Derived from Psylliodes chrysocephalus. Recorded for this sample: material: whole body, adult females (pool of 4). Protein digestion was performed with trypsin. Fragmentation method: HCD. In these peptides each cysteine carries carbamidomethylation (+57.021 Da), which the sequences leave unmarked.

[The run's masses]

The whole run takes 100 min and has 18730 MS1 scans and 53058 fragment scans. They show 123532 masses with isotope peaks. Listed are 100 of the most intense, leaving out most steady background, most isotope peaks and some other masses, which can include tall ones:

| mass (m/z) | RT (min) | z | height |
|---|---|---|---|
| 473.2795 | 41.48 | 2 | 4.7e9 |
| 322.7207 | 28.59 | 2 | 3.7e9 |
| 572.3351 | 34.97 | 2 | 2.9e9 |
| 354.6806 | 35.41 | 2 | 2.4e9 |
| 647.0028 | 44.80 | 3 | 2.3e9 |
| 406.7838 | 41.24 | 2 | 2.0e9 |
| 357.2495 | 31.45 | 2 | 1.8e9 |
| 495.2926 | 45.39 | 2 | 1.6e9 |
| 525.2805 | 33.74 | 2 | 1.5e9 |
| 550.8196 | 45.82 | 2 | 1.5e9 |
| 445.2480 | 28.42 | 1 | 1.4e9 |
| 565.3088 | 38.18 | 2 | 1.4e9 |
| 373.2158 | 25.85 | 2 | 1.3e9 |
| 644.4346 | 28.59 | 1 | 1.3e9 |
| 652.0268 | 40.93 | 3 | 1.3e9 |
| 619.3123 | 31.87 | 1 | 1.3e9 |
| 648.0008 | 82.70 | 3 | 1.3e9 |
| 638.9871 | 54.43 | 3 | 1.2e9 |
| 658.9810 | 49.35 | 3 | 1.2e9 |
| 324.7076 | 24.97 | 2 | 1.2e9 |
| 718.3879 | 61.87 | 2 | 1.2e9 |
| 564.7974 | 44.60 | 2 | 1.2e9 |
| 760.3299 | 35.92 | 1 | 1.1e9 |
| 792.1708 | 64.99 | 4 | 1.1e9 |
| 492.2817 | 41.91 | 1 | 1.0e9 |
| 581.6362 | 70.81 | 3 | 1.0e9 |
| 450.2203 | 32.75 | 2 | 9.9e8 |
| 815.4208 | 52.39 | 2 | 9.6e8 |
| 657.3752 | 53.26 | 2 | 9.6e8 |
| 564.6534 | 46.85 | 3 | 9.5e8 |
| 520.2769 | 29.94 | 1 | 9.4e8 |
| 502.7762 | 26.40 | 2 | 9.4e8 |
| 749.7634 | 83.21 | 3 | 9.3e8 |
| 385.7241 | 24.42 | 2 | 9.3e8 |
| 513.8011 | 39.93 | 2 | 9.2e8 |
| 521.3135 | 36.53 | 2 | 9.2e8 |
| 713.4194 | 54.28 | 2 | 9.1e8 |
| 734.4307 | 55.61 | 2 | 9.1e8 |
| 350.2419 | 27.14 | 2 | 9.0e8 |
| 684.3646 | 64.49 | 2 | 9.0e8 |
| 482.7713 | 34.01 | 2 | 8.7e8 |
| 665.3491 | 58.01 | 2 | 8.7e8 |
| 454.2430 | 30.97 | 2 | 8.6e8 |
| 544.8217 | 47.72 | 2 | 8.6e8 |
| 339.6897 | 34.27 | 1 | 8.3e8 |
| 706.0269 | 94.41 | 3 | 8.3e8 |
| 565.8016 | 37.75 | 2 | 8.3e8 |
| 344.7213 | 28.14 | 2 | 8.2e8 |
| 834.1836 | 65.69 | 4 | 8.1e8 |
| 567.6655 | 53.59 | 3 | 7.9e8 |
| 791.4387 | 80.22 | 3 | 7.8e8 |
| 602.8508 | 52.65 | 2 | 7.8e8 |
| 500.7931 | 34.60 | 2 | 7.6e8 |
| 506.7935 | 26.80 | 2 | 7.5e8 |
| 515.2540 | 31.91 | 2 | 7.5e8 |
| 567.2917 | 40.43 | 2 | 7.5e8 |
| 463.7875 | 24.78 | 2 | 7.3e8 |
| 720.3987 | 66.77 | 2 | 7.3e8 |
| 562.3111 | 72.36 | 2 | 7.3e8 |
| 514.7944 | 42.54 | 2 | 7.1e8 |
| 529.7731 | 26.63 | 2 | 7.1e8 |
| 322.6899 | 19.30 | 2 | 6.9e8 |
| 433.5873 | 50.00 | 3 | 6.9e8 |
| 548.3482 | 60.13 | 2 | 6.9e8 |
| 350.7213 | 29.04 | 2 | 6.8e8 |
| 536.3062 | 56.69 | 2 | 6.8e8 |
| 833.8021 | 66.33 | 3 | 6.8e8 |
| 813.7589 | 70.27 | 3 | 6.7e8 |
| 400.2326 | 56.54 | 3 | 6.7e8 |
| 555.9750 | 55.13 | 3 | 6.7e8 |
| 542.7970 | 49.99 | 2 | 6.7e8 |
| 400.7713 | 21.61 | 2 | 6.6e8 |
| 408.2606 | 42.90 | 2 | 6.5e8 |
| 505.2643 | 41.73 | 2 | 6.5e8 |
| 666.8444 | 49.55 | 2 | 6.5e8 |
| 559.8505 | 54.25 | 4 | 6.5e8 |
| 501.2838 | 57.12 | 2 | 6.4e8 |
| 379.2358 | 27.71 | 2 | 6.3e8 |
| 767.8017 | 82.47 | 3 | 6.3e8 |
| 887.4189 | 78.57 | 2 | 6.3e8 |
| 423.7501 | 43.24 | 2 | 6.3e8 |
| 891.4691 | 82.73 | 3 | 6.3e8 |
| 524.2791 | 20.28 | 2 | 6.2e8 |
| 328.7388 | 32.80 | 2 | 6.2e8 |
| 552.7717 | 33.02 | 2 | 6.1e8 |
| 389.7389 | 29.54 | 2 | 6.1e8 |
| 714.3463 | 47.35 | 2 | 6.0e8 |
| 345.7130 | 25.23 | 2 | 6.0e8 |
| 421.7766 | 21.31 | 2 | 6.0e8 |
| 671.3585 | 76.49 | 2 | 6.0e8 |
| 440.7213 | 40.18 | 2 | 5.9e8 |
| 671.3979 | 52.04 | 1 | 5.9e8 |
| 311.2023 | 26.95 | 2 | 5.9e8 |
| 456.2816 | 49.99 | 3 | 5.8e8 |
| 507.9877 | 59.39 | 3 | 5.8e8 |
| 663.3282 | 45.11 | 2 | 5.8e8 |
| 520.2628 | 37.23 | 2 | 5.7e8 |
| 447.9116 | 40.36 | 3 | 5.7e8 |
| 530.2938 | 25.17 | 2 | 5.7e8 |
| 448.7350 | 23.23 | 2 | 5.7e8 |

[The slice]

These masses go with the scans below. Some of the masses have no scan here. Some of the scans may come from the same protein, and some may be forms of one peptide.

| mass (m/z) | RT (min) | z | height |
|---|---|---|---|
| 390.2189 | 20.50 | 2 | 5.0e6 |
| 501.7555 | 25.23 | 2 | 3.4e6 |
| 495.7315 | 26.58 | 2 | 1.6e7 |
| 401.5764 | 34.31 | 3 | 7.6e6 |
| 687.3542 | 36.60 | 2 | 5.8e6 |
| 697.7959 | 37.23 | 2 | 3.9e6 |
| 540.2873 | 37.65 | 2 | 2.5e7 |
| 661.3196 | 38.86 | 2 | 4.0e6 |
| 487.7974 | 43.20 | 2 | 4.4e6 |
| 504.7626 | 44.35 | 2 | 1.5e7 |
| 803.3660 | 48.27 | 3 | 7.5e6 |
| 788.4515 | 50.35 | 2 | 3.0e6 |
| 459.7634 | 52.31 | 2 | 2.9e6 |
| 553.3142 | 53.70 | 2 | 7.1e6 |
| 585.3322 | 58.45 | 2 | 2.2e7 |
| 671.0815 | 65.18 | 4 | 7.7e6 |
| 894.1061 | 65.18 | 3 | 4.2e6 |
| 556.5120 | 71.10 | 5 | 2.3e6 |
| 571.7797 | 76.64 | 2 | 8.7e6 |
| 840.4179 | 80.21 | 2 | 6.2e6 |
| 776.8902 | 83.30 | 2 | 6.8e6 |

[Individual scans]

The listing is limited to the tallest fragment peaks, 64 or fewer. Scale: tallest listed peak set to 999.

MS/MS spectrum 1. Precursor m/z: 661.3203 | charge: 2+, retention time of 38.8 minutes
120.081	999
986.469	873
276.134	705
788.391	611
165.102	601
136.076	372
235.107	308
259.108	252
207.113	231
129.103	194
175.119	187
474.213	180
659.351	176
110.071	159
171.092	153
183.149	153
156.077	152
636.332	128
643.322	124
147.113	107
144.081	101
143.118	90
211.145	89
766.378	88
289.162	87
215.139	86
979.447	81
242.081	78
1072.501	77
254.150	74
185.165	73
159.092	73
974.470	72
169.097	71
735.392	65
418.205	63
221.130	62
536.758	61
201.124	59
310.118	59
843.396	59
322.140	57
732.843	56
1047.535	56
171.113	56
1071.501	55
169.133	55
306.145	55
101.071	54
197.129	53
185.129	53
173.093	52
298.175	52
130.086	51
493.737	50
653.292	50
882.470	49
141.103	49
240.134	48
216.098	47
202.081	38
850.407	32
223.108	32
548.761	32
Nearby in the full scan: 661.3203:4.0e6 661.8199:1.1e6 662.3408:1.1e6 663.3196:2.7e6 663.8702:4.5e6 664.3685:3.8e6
Best match: no peptide assigned

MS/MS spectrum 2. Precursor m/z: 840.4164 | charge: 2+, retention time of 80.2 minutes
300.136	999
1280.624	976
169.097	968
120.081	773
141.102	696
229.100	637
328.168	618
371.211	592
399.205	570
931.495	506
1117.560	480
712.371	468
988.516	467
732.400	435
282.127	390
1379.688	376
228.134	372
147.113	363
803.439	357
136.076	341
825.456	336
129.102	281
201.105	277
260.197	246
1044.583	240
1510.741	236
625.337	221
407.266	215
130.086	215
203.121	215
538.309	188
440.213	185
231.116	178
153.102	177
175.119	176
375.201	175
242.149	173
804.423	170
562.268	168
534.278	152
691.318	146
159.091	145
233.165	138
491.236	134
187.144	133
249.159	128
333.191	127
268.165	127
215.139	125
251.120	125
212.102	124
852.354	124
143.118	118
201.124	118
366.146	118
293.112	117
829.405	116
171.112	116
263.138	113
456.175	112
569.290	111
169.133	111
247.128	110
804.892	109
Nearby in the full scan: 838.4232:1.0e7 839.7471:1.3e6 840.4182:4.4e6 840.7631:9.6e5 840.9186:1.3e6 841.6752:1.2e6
Best match: APMVYEYLSSMFIK picked at isotope +1 [0.99]
From: Uncharacterized protein (PSYICH_LOCUS12585, A0A9P0D552)
What each peak is: immonium F 120.081, y1-H2O+ 129.102, y1-NH3+ 130.086, immonium Y 136.076, a2+ 141.102, y1+ 147.113, b2+ 169.097, int. PM-CO 201.105, int. LS 201.124, int. MV-CO 203.121, int. PM 229.100, int. MV 231.116, y2+ 260.197, int. VY 263.138, b3-H2O+ 282.127, int. YE 293.112, b3+ 300.136, int. PMV 328.168, int. SMF 366.146, a4+ 371.211, b4+ 399.205, y3+ 407.266, int. YEY 456.175, a5+ 534.278, y4+ 538.309, b5+ 562.268, y5+ 625.337, b6+ 691.318, y6+ 712.371, y7+ 825.456, y8+ 988.516, y9+ 1117.560, y10+ 1280.624, y11+ 1379.688, y12+ 1510.741

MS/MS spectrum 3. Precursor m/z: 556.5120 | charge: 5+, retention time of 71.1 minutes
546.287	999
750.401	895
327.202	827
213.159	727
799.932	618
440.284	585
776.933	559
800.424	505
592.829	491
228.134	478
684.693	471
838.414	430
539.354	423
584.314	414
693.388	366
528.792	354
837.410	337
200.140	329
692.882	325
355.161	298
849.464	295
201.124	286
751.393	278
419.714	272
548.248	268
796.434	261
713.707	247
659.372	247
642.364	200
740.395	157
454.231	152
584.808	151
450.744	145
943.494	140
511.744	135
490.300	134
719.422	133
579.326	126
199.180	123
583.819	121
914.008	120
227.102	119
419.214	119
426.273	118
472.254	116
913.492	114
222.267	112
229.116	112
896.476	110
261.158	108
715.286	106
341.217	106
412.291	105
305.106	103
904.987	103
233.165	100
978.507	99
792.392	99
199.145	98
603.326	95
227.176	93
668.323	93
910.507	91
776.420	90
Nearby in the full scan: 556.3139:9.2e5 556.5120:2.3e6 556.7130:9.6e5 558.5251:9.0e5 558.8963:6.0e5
Best match: VINLVVSPEQVVDTVQLFHLPHHR picked at isotope +2 [0.99]
From: PAN2-PAN3 deadenylation complex catalytic subunit PAN2 (PAN2, A0A9P0D5F1)
What each peak is: int. VV 199.145, int. IN-CO 200.140, int. TV 201.124, b2+ 213.159, int. PE 227.102, int. IN 228.134, int. LF-CO 233.165, int. LF 261.158, b3+ 327.202, int. INL 341.217, int. PEQ 355.161, a4+ 412.291, int. NLVV 426.273, b4+ 440.284, int. PEQV 454.231, y7++ 472.254, y8++ 528.792, b5+ 539.354, y4+ 546.287, y9-NH3++ 584.314, y9++ 592.829, y10++ 642.364, y5+ 659.372, int. PEQVVD 668.323, y17+++ 684.693, y11++ 692.882, y11++ iso1 693.388, y18+++ 713.707, y12++ 750.401, y6+ 796.434, y13++ 799.932, y14++ 849.464, y15-NH3++ 904.987, y15++ 913.492, y7+ 943.494

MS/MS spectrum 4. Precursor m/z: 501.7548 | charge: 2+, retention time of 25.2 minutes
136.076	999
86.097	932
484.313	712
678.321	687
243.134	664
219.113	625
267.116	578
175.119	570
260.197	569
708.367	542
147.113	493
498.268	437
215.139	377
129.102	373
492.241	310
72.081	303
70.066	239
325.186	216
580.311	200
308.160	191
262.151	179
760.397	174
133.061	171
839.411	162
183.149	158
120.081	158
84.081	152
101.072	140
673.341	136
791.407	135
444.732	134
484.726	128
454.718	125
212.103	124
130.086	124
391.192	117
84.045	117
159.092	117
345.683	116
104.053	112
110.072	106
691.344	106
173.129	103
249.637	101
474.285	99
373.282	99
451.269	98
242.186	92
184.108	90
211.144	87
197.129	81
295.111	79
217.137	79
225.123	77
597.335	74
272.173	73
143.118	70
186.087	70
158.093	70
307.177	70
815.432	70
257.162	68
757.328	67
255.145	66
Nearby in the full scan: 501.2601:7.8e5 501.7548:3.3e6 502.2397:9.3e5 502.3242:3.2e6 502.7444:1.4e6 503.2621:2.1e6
Best match: NPIWTESR [0.99]
From: Uncharacterized protein (PSYICH_LOCUS12585, A0A9P0D552)
What each peak is: immonium P 70.066, immonium E-H2O 84.045, immonium L/I 86.097, y1-NH3+ 158.093, immonium W 159.092, y1+ 175.119, a2+ 184.108, b2+ 212.103, y2+ 262.151, b3-H2O+ 307.177, b3-NH3+ 308.160, b3+ 325.186, y3+ 391.192, y7++ 444.732, y4+ 492.241, int. PIWT 498.268, y5+ 678.321, y6+ 791.407

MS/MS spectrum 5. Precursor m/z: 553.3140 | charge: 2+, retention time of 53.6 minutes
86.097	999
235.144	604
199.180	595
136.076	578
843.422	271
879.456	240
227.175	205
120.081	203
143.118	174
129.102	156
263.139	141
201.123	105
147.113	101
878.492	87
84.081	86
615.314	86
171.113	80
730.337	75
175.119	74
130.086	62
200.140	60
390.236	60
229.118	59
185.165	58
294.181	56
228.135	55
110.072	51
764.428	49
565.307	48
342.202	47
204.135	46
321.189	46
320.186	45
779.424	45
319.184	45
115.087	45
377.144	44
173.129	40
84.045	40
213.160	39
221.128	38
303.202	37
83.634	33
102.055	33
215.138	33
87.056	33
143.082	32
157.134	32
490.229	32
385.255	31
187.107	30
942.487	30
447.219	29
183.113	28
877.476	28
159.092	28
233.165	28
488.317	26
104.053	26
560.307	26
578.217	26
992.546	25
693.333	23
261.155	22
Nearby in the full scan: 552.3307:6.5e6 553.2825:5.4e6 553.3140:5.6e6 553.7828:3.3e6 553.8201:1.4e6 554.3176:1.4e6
Best match: LIDFNLSVGK [0.99]
From: PAN2-PAN3 deadenylation complex catalytic subunit PAN2 (PAN2, A0A9P0D5F1)
What each peak is: immonium K-NH3 84.081, immonium L/I 86.097, immonium N 87.056, immonium F 120.081, y1-H2O+ 129.102, y1-NH3+ 130.086, y1+ 147.113, int. LS-CO 173.129, int. LS-H2O 183.113, y2-NH3+ 187.107, a2+ 199.180, int. NL-CO 200.140, int. LS 201.123, y2+ 204.135, b2+ 227.175, int. NL 228.135, int. ID 229.118, y3+ 303.202, b3+ 342.202, int. DFN 377.144, y4+ 390.236, int. IDFN 490.229, y7+ 764.428, y8+ 879.456, b9-NH3+ 942.487, y9+ 992.546

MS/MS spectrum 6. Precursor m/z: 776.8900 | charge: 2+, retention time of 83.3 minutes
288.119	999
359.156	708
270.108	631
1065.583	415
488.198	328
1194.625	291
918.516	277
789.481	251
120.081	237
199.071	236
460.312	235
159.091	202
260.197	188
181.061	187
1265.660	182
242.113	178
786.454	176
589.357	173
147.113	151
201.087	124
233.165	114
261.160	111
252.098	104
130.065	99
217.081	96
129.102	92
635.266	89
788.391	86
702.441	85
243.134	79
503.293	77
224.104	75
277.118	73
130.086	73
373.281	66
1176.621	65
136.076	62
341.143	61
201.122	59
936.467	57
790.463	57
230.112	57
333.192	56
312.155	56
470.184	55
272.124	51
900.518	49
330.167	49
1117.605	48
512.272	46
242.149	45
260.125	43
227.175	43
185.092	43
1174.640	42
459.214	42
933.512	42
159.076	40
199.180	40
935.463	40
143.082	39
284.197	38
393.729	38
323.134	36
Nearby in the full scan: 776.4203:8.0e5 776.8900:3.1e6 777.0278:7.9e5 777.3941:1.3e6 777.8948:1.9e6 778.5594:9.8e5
Best match: (ac)-SSAAEFESIESILK [0.99]
From: Beta-ureidopropionase (PSYICH_LOCUS9571, A0A9P0GEC2)
What each peak is: immonium F 120.081, y1-H2O+ 129.102, y1-NH3+ 130.086, int. AA 143.082, y1+ 147.113, int. SA 159.076, b2-H2O+ 199.071, int. IL-CO 199.180, int. AE 201.087, int. SI 201.122, b2+ 217.081, int. IL 227.175, int. SAA 230.112, int. IE 243.134, a3+ 260.125, y2+ 260.197, b3-H2O+ 270.108, int. AAE 272.124, int. EF 277.118, b3+ 288.119, int. ESI-H2O 312.155, int. ESI 330.167, b4-H2O+ 341.143, b4+ 359.156, y3+ 373.281, y4+ 460.312, b5-H2O+ 470.184, b5+ 488.198, y5+ 589.357, b6+ 635.266, y6+ 702.441, y8+ 918.516, y9+ 1065.583, y10-H2O+ 1176.621, y10+ 1194.625, y11+ 1265.660

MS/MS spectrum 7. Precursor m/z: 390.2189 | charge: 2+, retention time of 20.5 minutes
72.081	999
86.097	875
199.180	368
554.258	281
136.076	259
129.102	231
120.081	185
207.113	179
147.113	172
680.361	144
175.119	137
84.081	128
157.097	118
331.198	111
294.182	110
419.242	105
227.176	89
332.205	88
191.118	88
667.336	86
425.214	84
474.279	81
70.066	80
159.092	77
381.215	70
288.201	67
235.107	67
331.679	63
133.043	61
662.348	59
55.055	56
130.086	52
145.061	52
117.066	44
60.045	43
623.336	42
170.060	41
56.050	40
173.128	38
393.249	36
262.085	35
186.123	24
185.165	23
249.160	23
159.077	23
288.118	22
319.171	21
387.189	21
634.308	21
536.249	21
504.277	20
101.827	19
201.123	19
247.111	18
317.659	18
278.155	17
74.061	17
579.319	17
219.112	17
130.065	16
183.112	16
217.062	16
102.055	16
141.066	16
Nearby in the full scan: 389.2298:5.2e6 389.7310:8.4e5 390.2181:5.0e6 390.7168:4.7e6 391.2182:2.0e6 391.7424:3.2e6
Best match: VGTEVFK [0.98]
From: Beta-ureidopropionase (PSYICH_LOCUS9571, A0A9P0GEC2)
What each peak is: immonium V 72.081, immonium T 74.061, immonium K-NH3 84.081, immonium E 102.055, immonium F 120.081, a2+ 129.102, y1-NH3+ 130.086, y1+ 147.113, b2+ 157.097, int. GTE 288.118, y2+ 294.182, y6-H2O++ 331.679, prec-H2O++ 381.215, b4+ 387.189, y3+ 393.249, y4-H2O+ 504.277, y5+ 623.336, y6-H2O+ 662.348, y6+ 680.361

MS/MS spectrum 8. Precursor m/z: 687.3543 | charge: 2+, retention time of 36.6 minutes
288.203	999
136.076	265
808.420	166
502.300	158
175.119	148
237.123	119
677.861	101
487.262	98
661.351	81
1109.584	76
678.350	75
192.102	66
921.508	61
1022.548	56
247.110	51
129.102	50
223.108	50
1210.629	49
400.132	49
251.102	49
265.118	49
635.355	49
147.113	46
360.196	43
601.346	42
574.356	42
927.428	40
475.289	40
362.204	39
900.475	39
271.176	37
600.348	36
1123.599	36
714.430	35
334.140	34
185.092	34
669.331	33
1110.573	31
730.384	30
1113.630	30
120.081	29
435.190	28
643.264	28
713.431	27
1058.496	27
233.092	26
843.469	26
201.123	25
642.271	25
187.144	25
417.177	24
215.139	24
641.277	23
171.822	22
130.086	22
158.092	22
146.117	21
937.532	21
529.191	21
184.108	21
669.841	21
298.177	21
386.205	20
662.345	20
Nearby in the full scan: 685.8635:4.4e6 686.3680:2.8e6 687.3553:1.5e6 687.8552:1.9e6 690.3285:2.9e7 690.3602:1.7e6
Best match: YSTTLFTNEAVK [0.99]
From: Sulfatase N-terminal domain-containing protein (PSYICH_LOCUS4130, A0A9P0GA30)
What each peak is: immonium F 120.081, y1-H2O+ 129.102, y1-NH3+ 130.086, immonium Y 136.076, y1+ 147.113, a2+ 223.108, b2-H2O+ 233.092, b2+ 251.102, b3-H2O+ 334.140, int. TLF 362.204, b4-H2O+ 435.190, y6+ 661.351, prec-H2O++ 678.350, y7+ 808.420, y8+ 921.508, y9+ 1022.548, y10+ 1123.599, y11+ 1210.629

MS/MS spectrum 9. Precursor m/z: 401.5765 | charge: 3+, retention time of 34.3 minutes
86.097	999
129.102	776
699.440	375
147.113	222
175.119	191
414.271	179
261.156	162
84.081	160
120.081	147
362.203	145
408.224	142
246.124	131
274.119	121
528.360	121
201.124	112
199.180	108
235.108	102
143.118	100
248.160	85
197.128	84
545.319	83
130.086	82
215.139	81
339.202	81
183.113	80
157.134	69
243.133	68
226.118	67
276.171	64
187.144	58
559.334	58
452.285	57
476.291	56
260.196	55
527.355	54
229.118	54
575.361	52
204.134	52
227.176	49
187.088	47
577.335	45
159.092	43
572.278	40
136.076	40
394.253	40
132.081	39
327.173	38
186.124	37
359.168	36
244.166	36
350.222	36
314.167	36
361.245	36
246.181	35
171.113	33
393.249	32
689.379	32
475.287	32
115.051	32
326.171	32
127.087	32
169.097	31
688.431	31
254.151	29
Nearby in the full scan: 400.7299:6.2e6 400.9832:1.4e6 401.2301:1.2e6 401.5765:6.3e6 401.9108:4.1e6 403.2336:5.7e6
Best match: LDFKPQIITK [0.99]
From: Beta-ureidopropionase (PSYICH_LOCUS9571, A0A9P0GEC2)
What each peak is: immonium K-NH3 84.081, immonium L/I 86.097, immonium F 120.081, y1-H2O+ 129.102, y1-NH3+ 130.086, y1+ 147.113, a2+ 201.124, b2+ 229.118, y2+ 248.160, int. PQI 339.202, y6++ 350.222, y3+ 361.245, y7++ 414.271, int. PQII 452.285, y9++ 545.319, y6+ 699.440

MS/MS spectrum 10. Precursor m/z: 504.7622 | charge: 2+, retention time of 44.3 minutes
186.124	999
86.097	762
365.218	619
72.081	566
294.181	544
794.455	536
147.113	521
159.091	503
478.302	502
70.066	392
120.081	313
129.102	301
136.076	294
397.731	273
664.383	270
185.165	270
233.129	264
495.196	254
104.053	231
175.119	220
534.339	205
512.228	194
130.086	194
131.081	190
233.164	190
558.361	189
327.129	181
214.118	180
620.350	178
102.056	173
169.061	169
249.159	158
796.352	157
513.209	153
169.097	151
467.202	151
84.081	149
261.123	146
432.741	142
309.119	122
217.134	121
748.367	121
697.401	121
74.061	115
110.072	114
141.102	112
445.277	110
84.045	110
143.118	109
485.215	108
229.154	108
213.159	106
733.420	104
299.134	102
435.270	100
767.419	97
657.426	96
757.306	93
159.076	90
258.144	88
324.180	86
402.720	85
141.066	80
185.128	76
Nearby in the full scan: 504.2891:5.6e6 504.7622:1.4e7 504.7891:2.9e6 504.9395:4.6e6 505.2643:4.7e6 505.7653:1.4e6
Best match: EGGTWLAFK [0.99]
From: Uncharacterized protein (PSYICH_LOCUS12585, A0A9P0D552)
What each peak is: immonium T 74.061, immonium E-H2O 84.045, immonium K-NH3 84.081, immonium L/I 86.097, a1+ 102.056, immonium F 120.081, y1-H2O+ 129.102, y1-NH3+ 130.086, y1+ 147.113, a2+ 159.076, immonium W 159.091, b2-H2O+ 169.061, y2+ 294.181, y5-NH3++ 324.180, b4-H2O+ 327.129, y3+ 365.218, y7-H2O++ 402.720, y4+ 478.302, b5-H2O+ 513.209, y5+ 664.383
Likely also present: HTLCMNVVLGIQK [z=3] - y4+ 445.277, b4+ 512.228, y5+ 558.361, y6+ 657.426

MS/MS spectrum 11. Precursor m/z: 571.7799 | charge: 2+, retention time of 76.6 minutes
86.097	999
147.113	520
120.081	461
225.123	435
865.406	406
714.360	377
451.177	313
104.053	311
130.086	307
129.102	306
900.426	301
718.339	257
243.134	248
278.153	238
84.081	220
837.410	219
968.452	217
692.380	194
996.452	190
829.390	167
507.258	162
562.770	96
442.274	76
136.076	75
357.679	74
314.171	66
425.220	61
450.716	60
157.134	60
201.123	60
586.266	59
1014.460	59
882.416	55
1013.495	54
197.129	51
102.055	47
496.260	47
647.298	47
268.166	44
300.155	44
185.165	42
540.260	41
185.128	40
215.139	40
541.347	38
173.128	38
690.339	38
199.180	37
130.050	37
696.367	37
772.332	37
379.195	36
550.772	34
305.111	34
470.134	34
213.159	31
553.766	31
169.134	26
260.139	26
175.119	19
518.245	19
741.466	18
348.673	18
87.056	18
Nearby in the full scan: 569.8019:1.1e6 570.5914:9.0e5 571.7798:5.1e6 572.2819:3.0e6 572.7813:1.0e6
Best match: EM(ox)EIKAFMK [0.75]; something unlisted [0.25]
From: Uncharacterized protein (PSYICH_LOCUS14569, A0A9P0D8Z5), if the peptide is right
What each peak is: immonium K-NH3 84.081, immonium L/I 86.097, a1+ 102.055, immonium M 104.053, immonium F 120.081, y1-H2O+ 129.102, y1-NH3+ 130.086, y1+ 147.113, int. EI-CO 215.139, int. EI-H2O 225.123, int. EI 243.134, y2-H2O+ 260.139, y2+ 278.153, y3+ 425.220, y4+ 496.260, y8++ 507.258, prec-H2O++ 562.770, b5+ 647.298, b6+ 718.339, a7+ 837.410, b7+ 865.406, a8+ 968.452, b8+ 996.452, y8+ 1013.495

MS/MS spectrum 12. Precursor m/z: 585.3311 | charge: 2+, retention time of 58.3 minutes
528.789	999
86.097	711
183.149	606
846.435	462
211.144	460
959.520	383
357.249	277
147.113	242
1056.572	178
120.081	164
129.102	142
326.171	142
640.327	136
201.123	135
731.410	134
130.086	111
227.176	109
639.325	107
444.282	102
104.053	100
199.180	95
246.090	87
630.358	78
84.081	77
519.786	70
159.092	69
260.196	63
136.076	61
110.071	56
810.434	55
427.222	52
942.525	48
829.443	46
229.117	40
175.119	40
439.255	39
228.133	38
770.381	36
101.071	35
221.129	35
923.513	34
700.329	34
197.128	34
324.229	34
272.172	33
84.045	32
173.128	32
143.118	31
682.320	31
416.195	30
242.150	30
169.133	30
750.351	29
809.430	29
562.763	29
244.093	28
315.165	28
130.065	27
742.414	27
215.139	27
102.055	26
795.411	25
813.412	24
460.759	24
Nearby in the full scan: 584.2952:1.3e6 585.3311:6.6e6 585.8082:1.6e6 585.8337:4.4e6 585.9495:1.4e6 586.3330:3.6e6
Best match: LPLDTWSPLK [0.99]
From: Beta-ureidopropionase (PSYICH_LOCUS9571, A0A9P0GEC2)
What each peak is: immonium K-NH3 84.081, immonium L/I 86.097, y1-H2O+ 129.102, y1-NH3+ 130.086, y1+ 147.113, immonium W 159.092, a2+ 183.149, int. LD-CO 201.123, b2+ 211.144, int. LD 229.117, y2+ 260.196, b3+ 324.229, int. PLD 326.171, y3+ 357.249, int. PLDT 427.222, b4+ 439.255, y4+ 444.282, y9-H2O++ 519.786, y9++ 528.789, y5+ 630.358, int. PLDTWS 700.329, y6+ 731.410, b7-H2O+ 795.411, b7+ 813.412, y7+ 846.435, y8+ 959.520, y9+ 1056.572

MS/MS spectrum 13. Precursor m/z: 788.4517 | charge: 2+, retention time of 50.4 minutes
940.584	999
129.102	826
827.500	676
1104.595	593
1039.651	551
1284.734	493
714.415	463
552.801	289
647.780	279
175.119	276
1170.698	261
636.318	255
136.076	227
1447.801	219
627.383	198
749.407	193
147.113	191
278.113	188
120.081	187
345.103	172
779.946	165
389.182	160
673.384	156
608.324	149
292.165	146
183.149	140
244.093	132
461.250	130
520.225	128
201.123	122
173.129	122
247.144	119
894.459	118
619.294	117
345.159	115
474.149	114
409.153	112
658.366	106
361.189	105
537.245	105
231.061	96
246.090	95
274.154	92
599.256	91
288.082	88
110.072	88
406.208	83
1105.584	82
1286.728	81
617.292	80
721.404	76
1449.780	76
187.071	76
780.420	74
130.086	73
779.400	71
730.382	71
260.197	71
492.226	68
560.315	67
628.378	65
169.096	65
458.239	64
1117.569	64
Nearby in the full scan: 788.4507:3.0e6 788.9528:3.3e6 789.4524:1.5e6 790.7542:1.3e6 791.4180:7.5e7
Best match: KYNMVIISPILER [0.99]
From: Beta-ureidopropionase (PSYICH_LOCUS9571, A0A9P0GEC2)
What each peak is: immonium Y 136.076, int. IS-CO 173.129, y1+ 175.119, int. IS 201.123, int. NM 246.090, b2-H2O+ 274.154, int. YN 278.113, b2+ 292.165, int. NMV 345.159, b3-NH3+ 389.182, b3+ 406.208, int. YNM 409.153, b4-NH3+ 520.225, b4+ 537.245, a5+ 608.324, b5-NH3+ 619.294, y5+ 627.383, b5+ 636.318, y6+ 714.415, a6+ 721.404, b6+ 749.407, y7+ 827.500, y8+ 940.584, y9+ 1039.651, y10+ 1170.698, y11+ 1284.734, y12+ 1447.801

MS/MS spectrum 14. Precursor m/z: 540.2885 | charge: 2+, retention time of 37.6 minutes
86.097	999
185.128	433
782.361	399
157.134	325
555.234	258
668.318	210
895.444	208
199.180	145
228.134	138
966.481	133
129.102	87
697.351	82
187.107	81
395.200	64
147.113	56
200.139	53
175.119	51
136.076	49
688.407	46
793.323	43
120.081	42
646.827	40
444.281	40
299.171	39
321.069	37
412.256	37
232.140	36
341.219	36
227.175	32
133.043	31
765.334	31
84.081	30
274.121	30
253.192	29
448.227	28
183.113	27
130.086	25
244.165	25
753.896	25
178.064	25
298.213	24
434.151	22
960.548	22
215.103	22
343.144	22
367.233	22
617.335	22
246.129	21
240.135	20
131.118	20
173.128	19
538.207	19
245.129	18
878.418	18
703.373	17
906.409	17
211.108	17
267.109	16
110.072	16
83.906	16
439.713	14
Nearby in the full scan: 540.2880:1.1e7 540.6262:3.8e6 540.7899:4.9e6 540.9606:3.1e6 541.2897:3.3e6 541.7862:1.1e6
Best match: IAINICYGR [0.99]
From: Beta-ureidopropionase (PSYICH_LOCUS9571, A0A9P0GEC2)
What each peak is: immonium L/I 86.097, immonium C(cam) 133.043, immonium Y 136.076, a2+ 157.134, y1+ 175.119, b2+ 185.128, int. IN-CO 200.139, int. IN 228.134, y2+ 232.140, int. IC-CO 246.129, int. IC 274.121, b3+ 298.213, int. AIN 299.171, int. INI 341.219, y3+ 395.200, b4+ 412.256, y7-NH3++ 439.713, y7++ 448.227, y4-NH3+ 538.207, y4+ 555.234, y5+ 668.318, y6-NH3+ 765.334, y6+ 782.361, y7-NH3+ 878.418, y7+ 895.444, y8+ 966.481

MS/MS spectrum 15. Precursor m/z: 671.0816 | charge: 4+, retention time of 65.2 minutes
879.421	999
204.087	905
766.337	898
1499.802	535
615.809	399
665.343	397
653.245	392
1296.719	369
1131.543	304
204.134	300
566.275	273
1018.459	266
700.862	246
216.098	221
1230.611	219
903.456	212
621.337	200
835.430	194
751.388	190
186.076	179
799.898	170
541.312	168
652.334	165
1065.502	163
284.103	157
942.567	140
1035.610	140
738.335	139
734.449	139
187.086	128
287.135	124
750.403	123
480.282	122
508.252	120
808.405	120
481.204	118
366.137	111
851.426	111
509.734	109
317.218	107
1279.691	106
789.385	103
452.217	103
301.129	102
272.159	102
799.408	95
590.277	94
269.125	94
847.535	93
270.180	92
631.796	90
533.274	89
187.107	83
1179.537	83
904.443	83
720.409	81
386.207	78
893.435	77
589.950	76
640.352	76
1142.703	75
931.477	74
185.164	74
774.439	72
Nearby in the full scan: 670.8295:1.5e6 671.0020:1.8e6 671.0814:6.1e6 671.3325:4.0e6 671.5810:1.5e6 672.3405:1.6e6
Best match: DVEHGDILWNTAVVIDNHGDYLGK picked at isotope +1 [0.99]
From: Beta-ureidopropionase (PSYICH_LOCUS9571, A0A9P0GEC2)
What each peak is: a2+ 187.107, y2+ 204.134, int. NT 216.098, int. NTA-H2O 269.125, int. AVV 270.180, int. TAV 272.159, int. NTA 287.135, int. WN 301.129, y3+ 317.218, y8++ 452.217, y4+ 480.282, b4+ 481.204, y9++ 509.734, y10++ 566.275, b10++ 590.277, y11++ 615.809, b11-H2O++ 631.796, y6+ 652.334, y12++ 665.343, y13++ 700.862, y14++ 751.388, b7+ 766.337, y7+ 789.385, y15-H2O++ 799.408, y15-NH3++ 799.898, y15++ 808.405, a8+ 851.426, b8+ 879.421, y9+ 1018.459, b9+ 1065.502, y10+ 1131.543, b10+ 1179.537, y11+ 1230.611

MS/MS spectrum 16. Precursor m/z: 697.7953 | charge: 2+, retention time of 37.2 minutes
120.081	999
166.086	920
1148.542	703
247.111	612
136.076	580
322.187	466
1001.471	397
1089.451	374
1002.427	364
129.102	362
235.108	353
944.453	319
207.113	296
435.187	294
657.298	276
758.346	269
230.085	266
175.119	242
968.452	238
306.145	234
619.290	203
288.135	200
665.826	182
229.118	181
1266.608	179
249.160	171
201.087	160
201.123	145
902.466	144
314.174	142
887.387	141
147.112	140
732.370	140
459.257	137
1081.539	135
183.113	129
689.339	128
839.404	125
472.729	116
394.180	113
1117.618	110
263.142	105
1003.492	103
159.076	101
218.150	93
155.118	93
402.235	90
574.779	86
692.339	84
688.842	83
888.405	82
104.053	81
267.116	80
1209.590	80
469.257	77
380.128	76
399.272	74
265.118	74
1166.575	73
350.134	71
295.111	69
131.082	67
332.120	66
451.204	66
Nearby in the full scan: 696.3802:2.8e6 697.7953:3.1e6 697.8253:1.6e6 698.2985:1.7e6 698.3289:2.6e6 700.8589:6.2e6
Best match: ASFSDETGYDFR [0.99]
From: Sulfatase N-terminal domain-containing protein (PSYICH_LOCUS4130, A0A9P0GA30)
What each peak is: immonium F 120.081, a2+ 131.082, immonium Y 136.076, b2+ 159.076, y1+ 175.119, b3-H2O+ 288.135, b3+ 306.145, y2+ 322.187, int. FSD 350.134, y5+ 657.298, y6+ 758.346, y7+ 887.387, y9+ 1089.451

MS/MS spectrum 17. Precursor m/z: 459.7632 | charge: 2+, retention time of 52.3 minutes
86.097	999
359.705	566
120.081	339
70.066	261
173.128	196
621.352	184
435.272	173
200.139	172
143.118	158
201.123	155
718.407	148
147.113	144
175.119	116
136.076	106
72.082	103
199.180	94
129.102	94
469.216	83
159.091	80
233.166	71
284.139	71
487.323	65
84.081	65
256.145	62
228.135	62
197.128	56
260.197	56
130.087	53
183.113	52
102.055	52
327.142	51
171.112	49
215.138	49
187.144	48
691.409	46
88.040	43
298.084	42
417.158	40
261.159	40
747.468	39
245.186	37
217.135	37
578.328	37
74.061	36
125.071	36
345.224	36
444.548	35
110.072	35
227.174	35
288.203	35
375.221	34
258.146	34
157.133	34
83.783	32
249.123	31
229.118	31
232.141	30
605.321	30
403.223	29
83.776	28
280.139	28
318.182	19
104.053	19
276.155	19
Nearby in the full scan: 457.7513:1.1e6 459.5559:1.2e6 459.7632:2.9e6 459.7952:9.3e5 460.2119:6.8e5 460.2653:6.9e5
Best match: ISPWFLR [0.99]
From: Estradiol 17-beta-dehydrogenase 2 (PSYICH_LOCUS2318, A0A9P0CMP4)
What each peak is: immonium P 70.066, immonium L/I 86.097, immonium F 120.081, immonium W 159.091, a2+ 173.128, y1+ 175.119, b2-H2O+ 183.113, b2+ 201.123, int. FL-CO 233.166, int. PW-CO 256.145, int. FL 261.159, int. PW 284.139, y2+ 288.203, y5++ 359.705, y6++ 403.223, y3+ 435.272, y4+ 621.352, y5+ 718.407

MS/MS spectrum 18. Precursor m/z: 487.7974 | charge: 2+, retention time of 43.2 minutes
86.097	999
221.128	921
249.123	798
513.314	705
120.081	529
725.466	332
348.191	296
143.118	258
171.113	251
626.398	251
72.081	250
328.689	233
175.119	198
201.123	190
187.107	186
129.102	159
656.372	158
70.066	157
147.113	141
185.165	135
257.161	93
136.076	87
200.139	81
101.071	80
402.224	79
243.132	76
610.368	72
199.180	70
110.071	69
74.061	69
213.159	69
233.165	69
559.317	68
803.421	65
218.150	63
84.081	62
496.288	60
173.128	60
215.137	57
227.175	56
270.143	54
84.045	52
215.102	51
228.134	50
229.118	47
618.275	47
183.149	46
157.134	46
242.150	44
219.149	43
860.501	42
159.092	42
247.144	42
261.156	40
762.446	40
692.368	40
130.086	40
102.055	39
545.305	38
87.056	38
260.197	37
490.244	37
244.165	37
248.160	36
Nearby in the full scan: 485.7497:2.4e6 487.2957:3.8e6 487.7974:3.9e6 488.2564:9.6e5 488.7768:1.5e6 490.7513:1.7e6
Best match: TFVIPIQR picked at isotope +1 [0.90]
From: C2 domain-containing protein (PSYICH_LOCUS9511, A0A9P0CTH3)
What each peak is: immonium P 70.066, immonium V 72.081, a1+ 74.061, immonium Q-NH3 84.045, immonium L/I 86.097, immonium Q 101.071, immonium F 120.081, y1+ 175.119, int. VI-CO 185.165, int. VI 213.159, int. FV-CO 219.149, a2+ 221.128, int. IQ 242.150, int. FV 247.144, b2+ 249.123, y4++ 257.161, b3+ 348.191, y4-NH3+ 496.288, y4+ 513.314, y5+ 626.398, y6+ 725.466

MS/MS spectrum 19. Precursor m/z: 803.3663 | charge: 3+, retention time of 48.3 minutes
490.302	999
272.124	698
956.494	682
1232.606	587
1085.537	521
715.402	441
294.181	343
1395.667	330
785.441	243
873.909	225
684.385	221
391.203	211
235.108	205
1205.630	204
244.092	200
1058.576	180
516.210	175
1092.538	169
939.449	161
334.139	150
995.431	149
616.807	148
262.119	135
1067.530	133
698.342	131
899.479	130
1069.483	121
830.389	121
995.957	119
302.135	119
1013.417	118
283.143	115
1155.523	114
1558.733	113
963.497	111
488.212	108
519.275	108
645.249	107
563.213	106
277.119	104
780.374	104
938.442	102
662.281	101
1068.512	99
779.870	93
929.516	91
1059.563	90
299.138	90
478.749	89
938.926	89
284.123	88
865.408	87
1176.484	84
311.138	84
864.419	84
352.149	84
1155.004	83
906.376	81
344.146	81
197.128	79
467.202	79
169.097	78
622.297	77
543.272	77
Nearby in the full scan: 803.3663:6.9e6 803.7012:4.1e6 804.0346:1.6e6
Best match: VGDFNESTYYFEGNTGHPVFK [0.99]
From: Beta-ureidopropionase (PSYICH_LOCUS9571, A0A9P0GEC2)
What each peak is: y3++ 197.128, int. NE 244.092, int. FN 262.119, b3+ 272.124, int. FE 277.119, int. YF-CO 283.143, y2+ 294.181, int. YF 311.138, int. FEG 334.139, int. STY 352.149, y9++ 478.749, y4+ 490.302, b5-NH3+ 516.210, y10++ 543.272, y11++ 616.807, b6-NH3+ 645.249, b6+ 662.281, y6+ 684.385, y12++ 698.342, y13++ 779.870, y13++ iso1 780.374, y14++ 830.389, y15++ 873.909, y8+ 899.479, y9+ 956.494, b9+ 1013.417, y10-H2O+ 1067.530, y10-NH3+ 1068.512, y10+ 1085.537, y20++ 1155.004, b10+ 1176.484, y11+ 1232.606, y12+ 1395.667, y13+ 1558.733

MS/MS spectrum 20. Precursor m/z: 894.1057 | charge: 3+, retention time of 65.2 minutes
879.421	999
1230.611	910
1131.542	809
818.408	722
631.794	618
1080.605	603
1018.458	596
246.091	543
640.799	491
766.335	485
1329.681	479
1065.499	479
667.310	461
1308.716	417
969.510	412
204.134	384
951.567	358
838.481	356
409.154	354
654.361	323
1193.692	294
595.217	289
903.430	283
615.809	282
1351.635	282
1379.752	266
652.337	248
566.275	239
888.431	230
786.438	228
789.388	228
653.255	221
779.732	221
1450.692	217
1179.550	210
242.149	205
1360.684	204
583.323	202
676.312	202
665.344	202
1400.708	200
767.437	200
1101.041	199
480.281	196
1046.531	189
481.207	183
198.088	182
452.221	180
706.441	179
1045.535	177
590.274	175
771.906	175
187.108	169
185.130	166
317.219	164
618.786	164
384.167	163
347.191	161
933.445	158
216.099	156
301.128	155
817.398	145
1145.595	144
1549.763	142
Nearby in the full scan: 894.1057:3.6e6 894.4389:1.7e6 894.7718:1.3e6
Best match: DVEHGDILWNTAVVIDNHGDYLGK [0.99]
From: Beta-ureidopropionase (PSYICH_LOCUS9571, A0A9P0GEC2)
What each peak is: a2+ 187.108, int. NT-H2O 198.088, y2+ 204.134, int. NT 216.099, int. WN 301.128, y3+ 317.219, y8++ 452.221, y4+ 480.281, b4+ 481.207, y10++ 566.275, b10++ 590.274, y11++ 615.809, b11-H2O++ 631.794, b11++ 640.799, y6+ 652.337, b6+ 653.255, y12++ 665.344, b12-H2O++ 667.310, b12++ 676.312, b7+ 766.335, y7+ 789.388, b8+ 879.421, prec-NH3+++ 888.431, y8+ 903.430, y9+ 1018.458, b9+ 1065.499, y10+ 1131.542, b10+ 1179.550, y11+ 1230.611, y12+ 1329.681, b12+ 1351.635, y13+ 1400.708, b13+ 1450.692, b14+ 1549.763
Likely also present: MNYADIELAIAHVAEK [z=2] - b2+ 246.091, y3+ 347.191, b3+ 409.154, y5+ 583.323, b5+ 595.217, y6+ 654.361, y7+ 767.437, y8+ 838.481, y9+ 951.567, y10+ 1080.605, y11+ 1193.692, y12+ 1308.716, y13+ 1379.752

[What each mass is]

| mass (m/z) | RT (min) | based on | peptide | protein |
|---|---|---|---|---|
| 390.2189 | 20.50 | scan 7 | VGTEVFK | Beta-ureidopropionase (A0A9P0GEC2) |
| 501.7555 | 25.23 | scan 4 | NPIWTESR | Uncharacterized protein (A0A9P0D552) |
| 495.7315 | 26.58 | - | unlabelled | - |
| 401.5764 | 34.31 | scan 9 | LDFKPQIITK | Beta-ureidopropionase (A0A9P0GEC2) |
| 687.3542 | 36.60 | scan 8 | YSTTLFTNEAVK | Sulfatase N-terminal domain-containing protein (A0A9P0GA30) |
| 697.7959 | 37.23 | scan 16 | ASFSDETGYDFR | Sulfatase N-terminal domain-containing protein (A0A9P0GA30) |
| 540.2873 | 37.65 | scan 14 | IAINICYGR | Beta-ureidopropionase (A0A9P0GEC2) |
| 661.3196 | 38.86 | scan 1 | unlabelled | - |
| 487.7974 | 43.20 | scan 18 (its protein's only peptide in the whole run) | TFVIPIQR picked at isotope +1 | C2 domain-containing protein (A0A9P0CTH3) (rests on one peptide) |
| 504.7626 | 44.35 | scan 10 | EGGTWLAFK | Uncharacterized protein (A0A9P0D552) |
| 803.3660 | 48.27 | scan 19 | VGDFNESTYYFEGNTGHPVFK | Beta-ureidopropionase (A0A9P0GEC2) |
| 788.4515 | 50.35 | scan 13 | KYNMVIISPILER | Beta-ureidopropionase (A0A9P0GEC2) |
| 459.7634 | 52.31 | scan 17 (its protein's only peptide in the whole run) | ISPWFLR | Estradiol 17-beta-dehydrogenase 2 (A0A9P0CMP4) (rests on one peptide) |
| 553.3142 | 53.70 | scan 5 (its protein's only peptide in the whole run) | LIDFNLSVGK | PAN2 (rests on one peptide) |
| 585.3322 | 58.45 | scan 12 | LPLDTWSPLK | Beta-ureidopropionase (A0A9P0GEC2) |
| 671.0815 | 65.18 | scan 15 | DVEHGDILWNTAVVIDNHGDYLGK picked at isotope +1 | Beta-ureidopropionase (A0A9P0GEC2) |
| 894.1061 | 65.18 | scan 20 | DVEHGDILWNTAVVIDNHGDYLGK | Beta-ureidopropionase (A0A9P0GEC2) |
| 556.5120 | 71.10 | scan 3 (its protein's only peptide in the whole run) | VINLVVSPEQVVDTVQLFHLPHHR picked at isotope +2 | PAN2 (rests on one peptide) |
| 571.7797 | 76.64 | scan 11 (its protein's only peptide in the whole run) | EM(ox)EIKAFMK (uncertain) | Uncharacterized protein (A0A9P0D8Z5), if the peptide is right (rests on one peptide) |
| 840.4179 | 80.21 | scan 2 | APMVYEYLSSMFIK picked at isotope +1 | Uncharacterized protein (A0A9P0D552) |
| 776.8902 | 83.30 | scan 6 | (ac)-SSAAEFESIESILK | Beta-ureidopropionase (A0A9P0GEC2) |

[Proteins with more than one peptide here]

- Scans 2, 4 and 10: 3 peptides of Uncharacterized protein (PSYICH_LOCUS12585, A0A9P0D552). These scans cover residues 55-63, 214-227 and 264-271 of its 276 residues.
- Scans 3 and 5: 2 peptides of PAN2-PAN3 deadenylation complex catalytic subunit PAN2 (PAN2, A0A9P0D5F1). These scans cover residues 144-153 and 1103-1126 of its 1193 residues.
- Scans 6, 7, 9, 12, 13, 14, 15, 19 and 20: 8 peptides of Beta-ureidopropionase (PSYICH_LOCUS9571, A0A9P0GEC2). These scans cover residues 2-15, 81-90, 157-193, 202-222, 228-236, 289-295 and 375-384 of its 386 residues.
- Scans 8 and 16: 2 peptides of Sulfatase N-terminal domain-containing protein (PSYICH_LOCUS4130, A0A9P0GA30). These scans cover residues 160-171 and 184-195 of its 620 residues.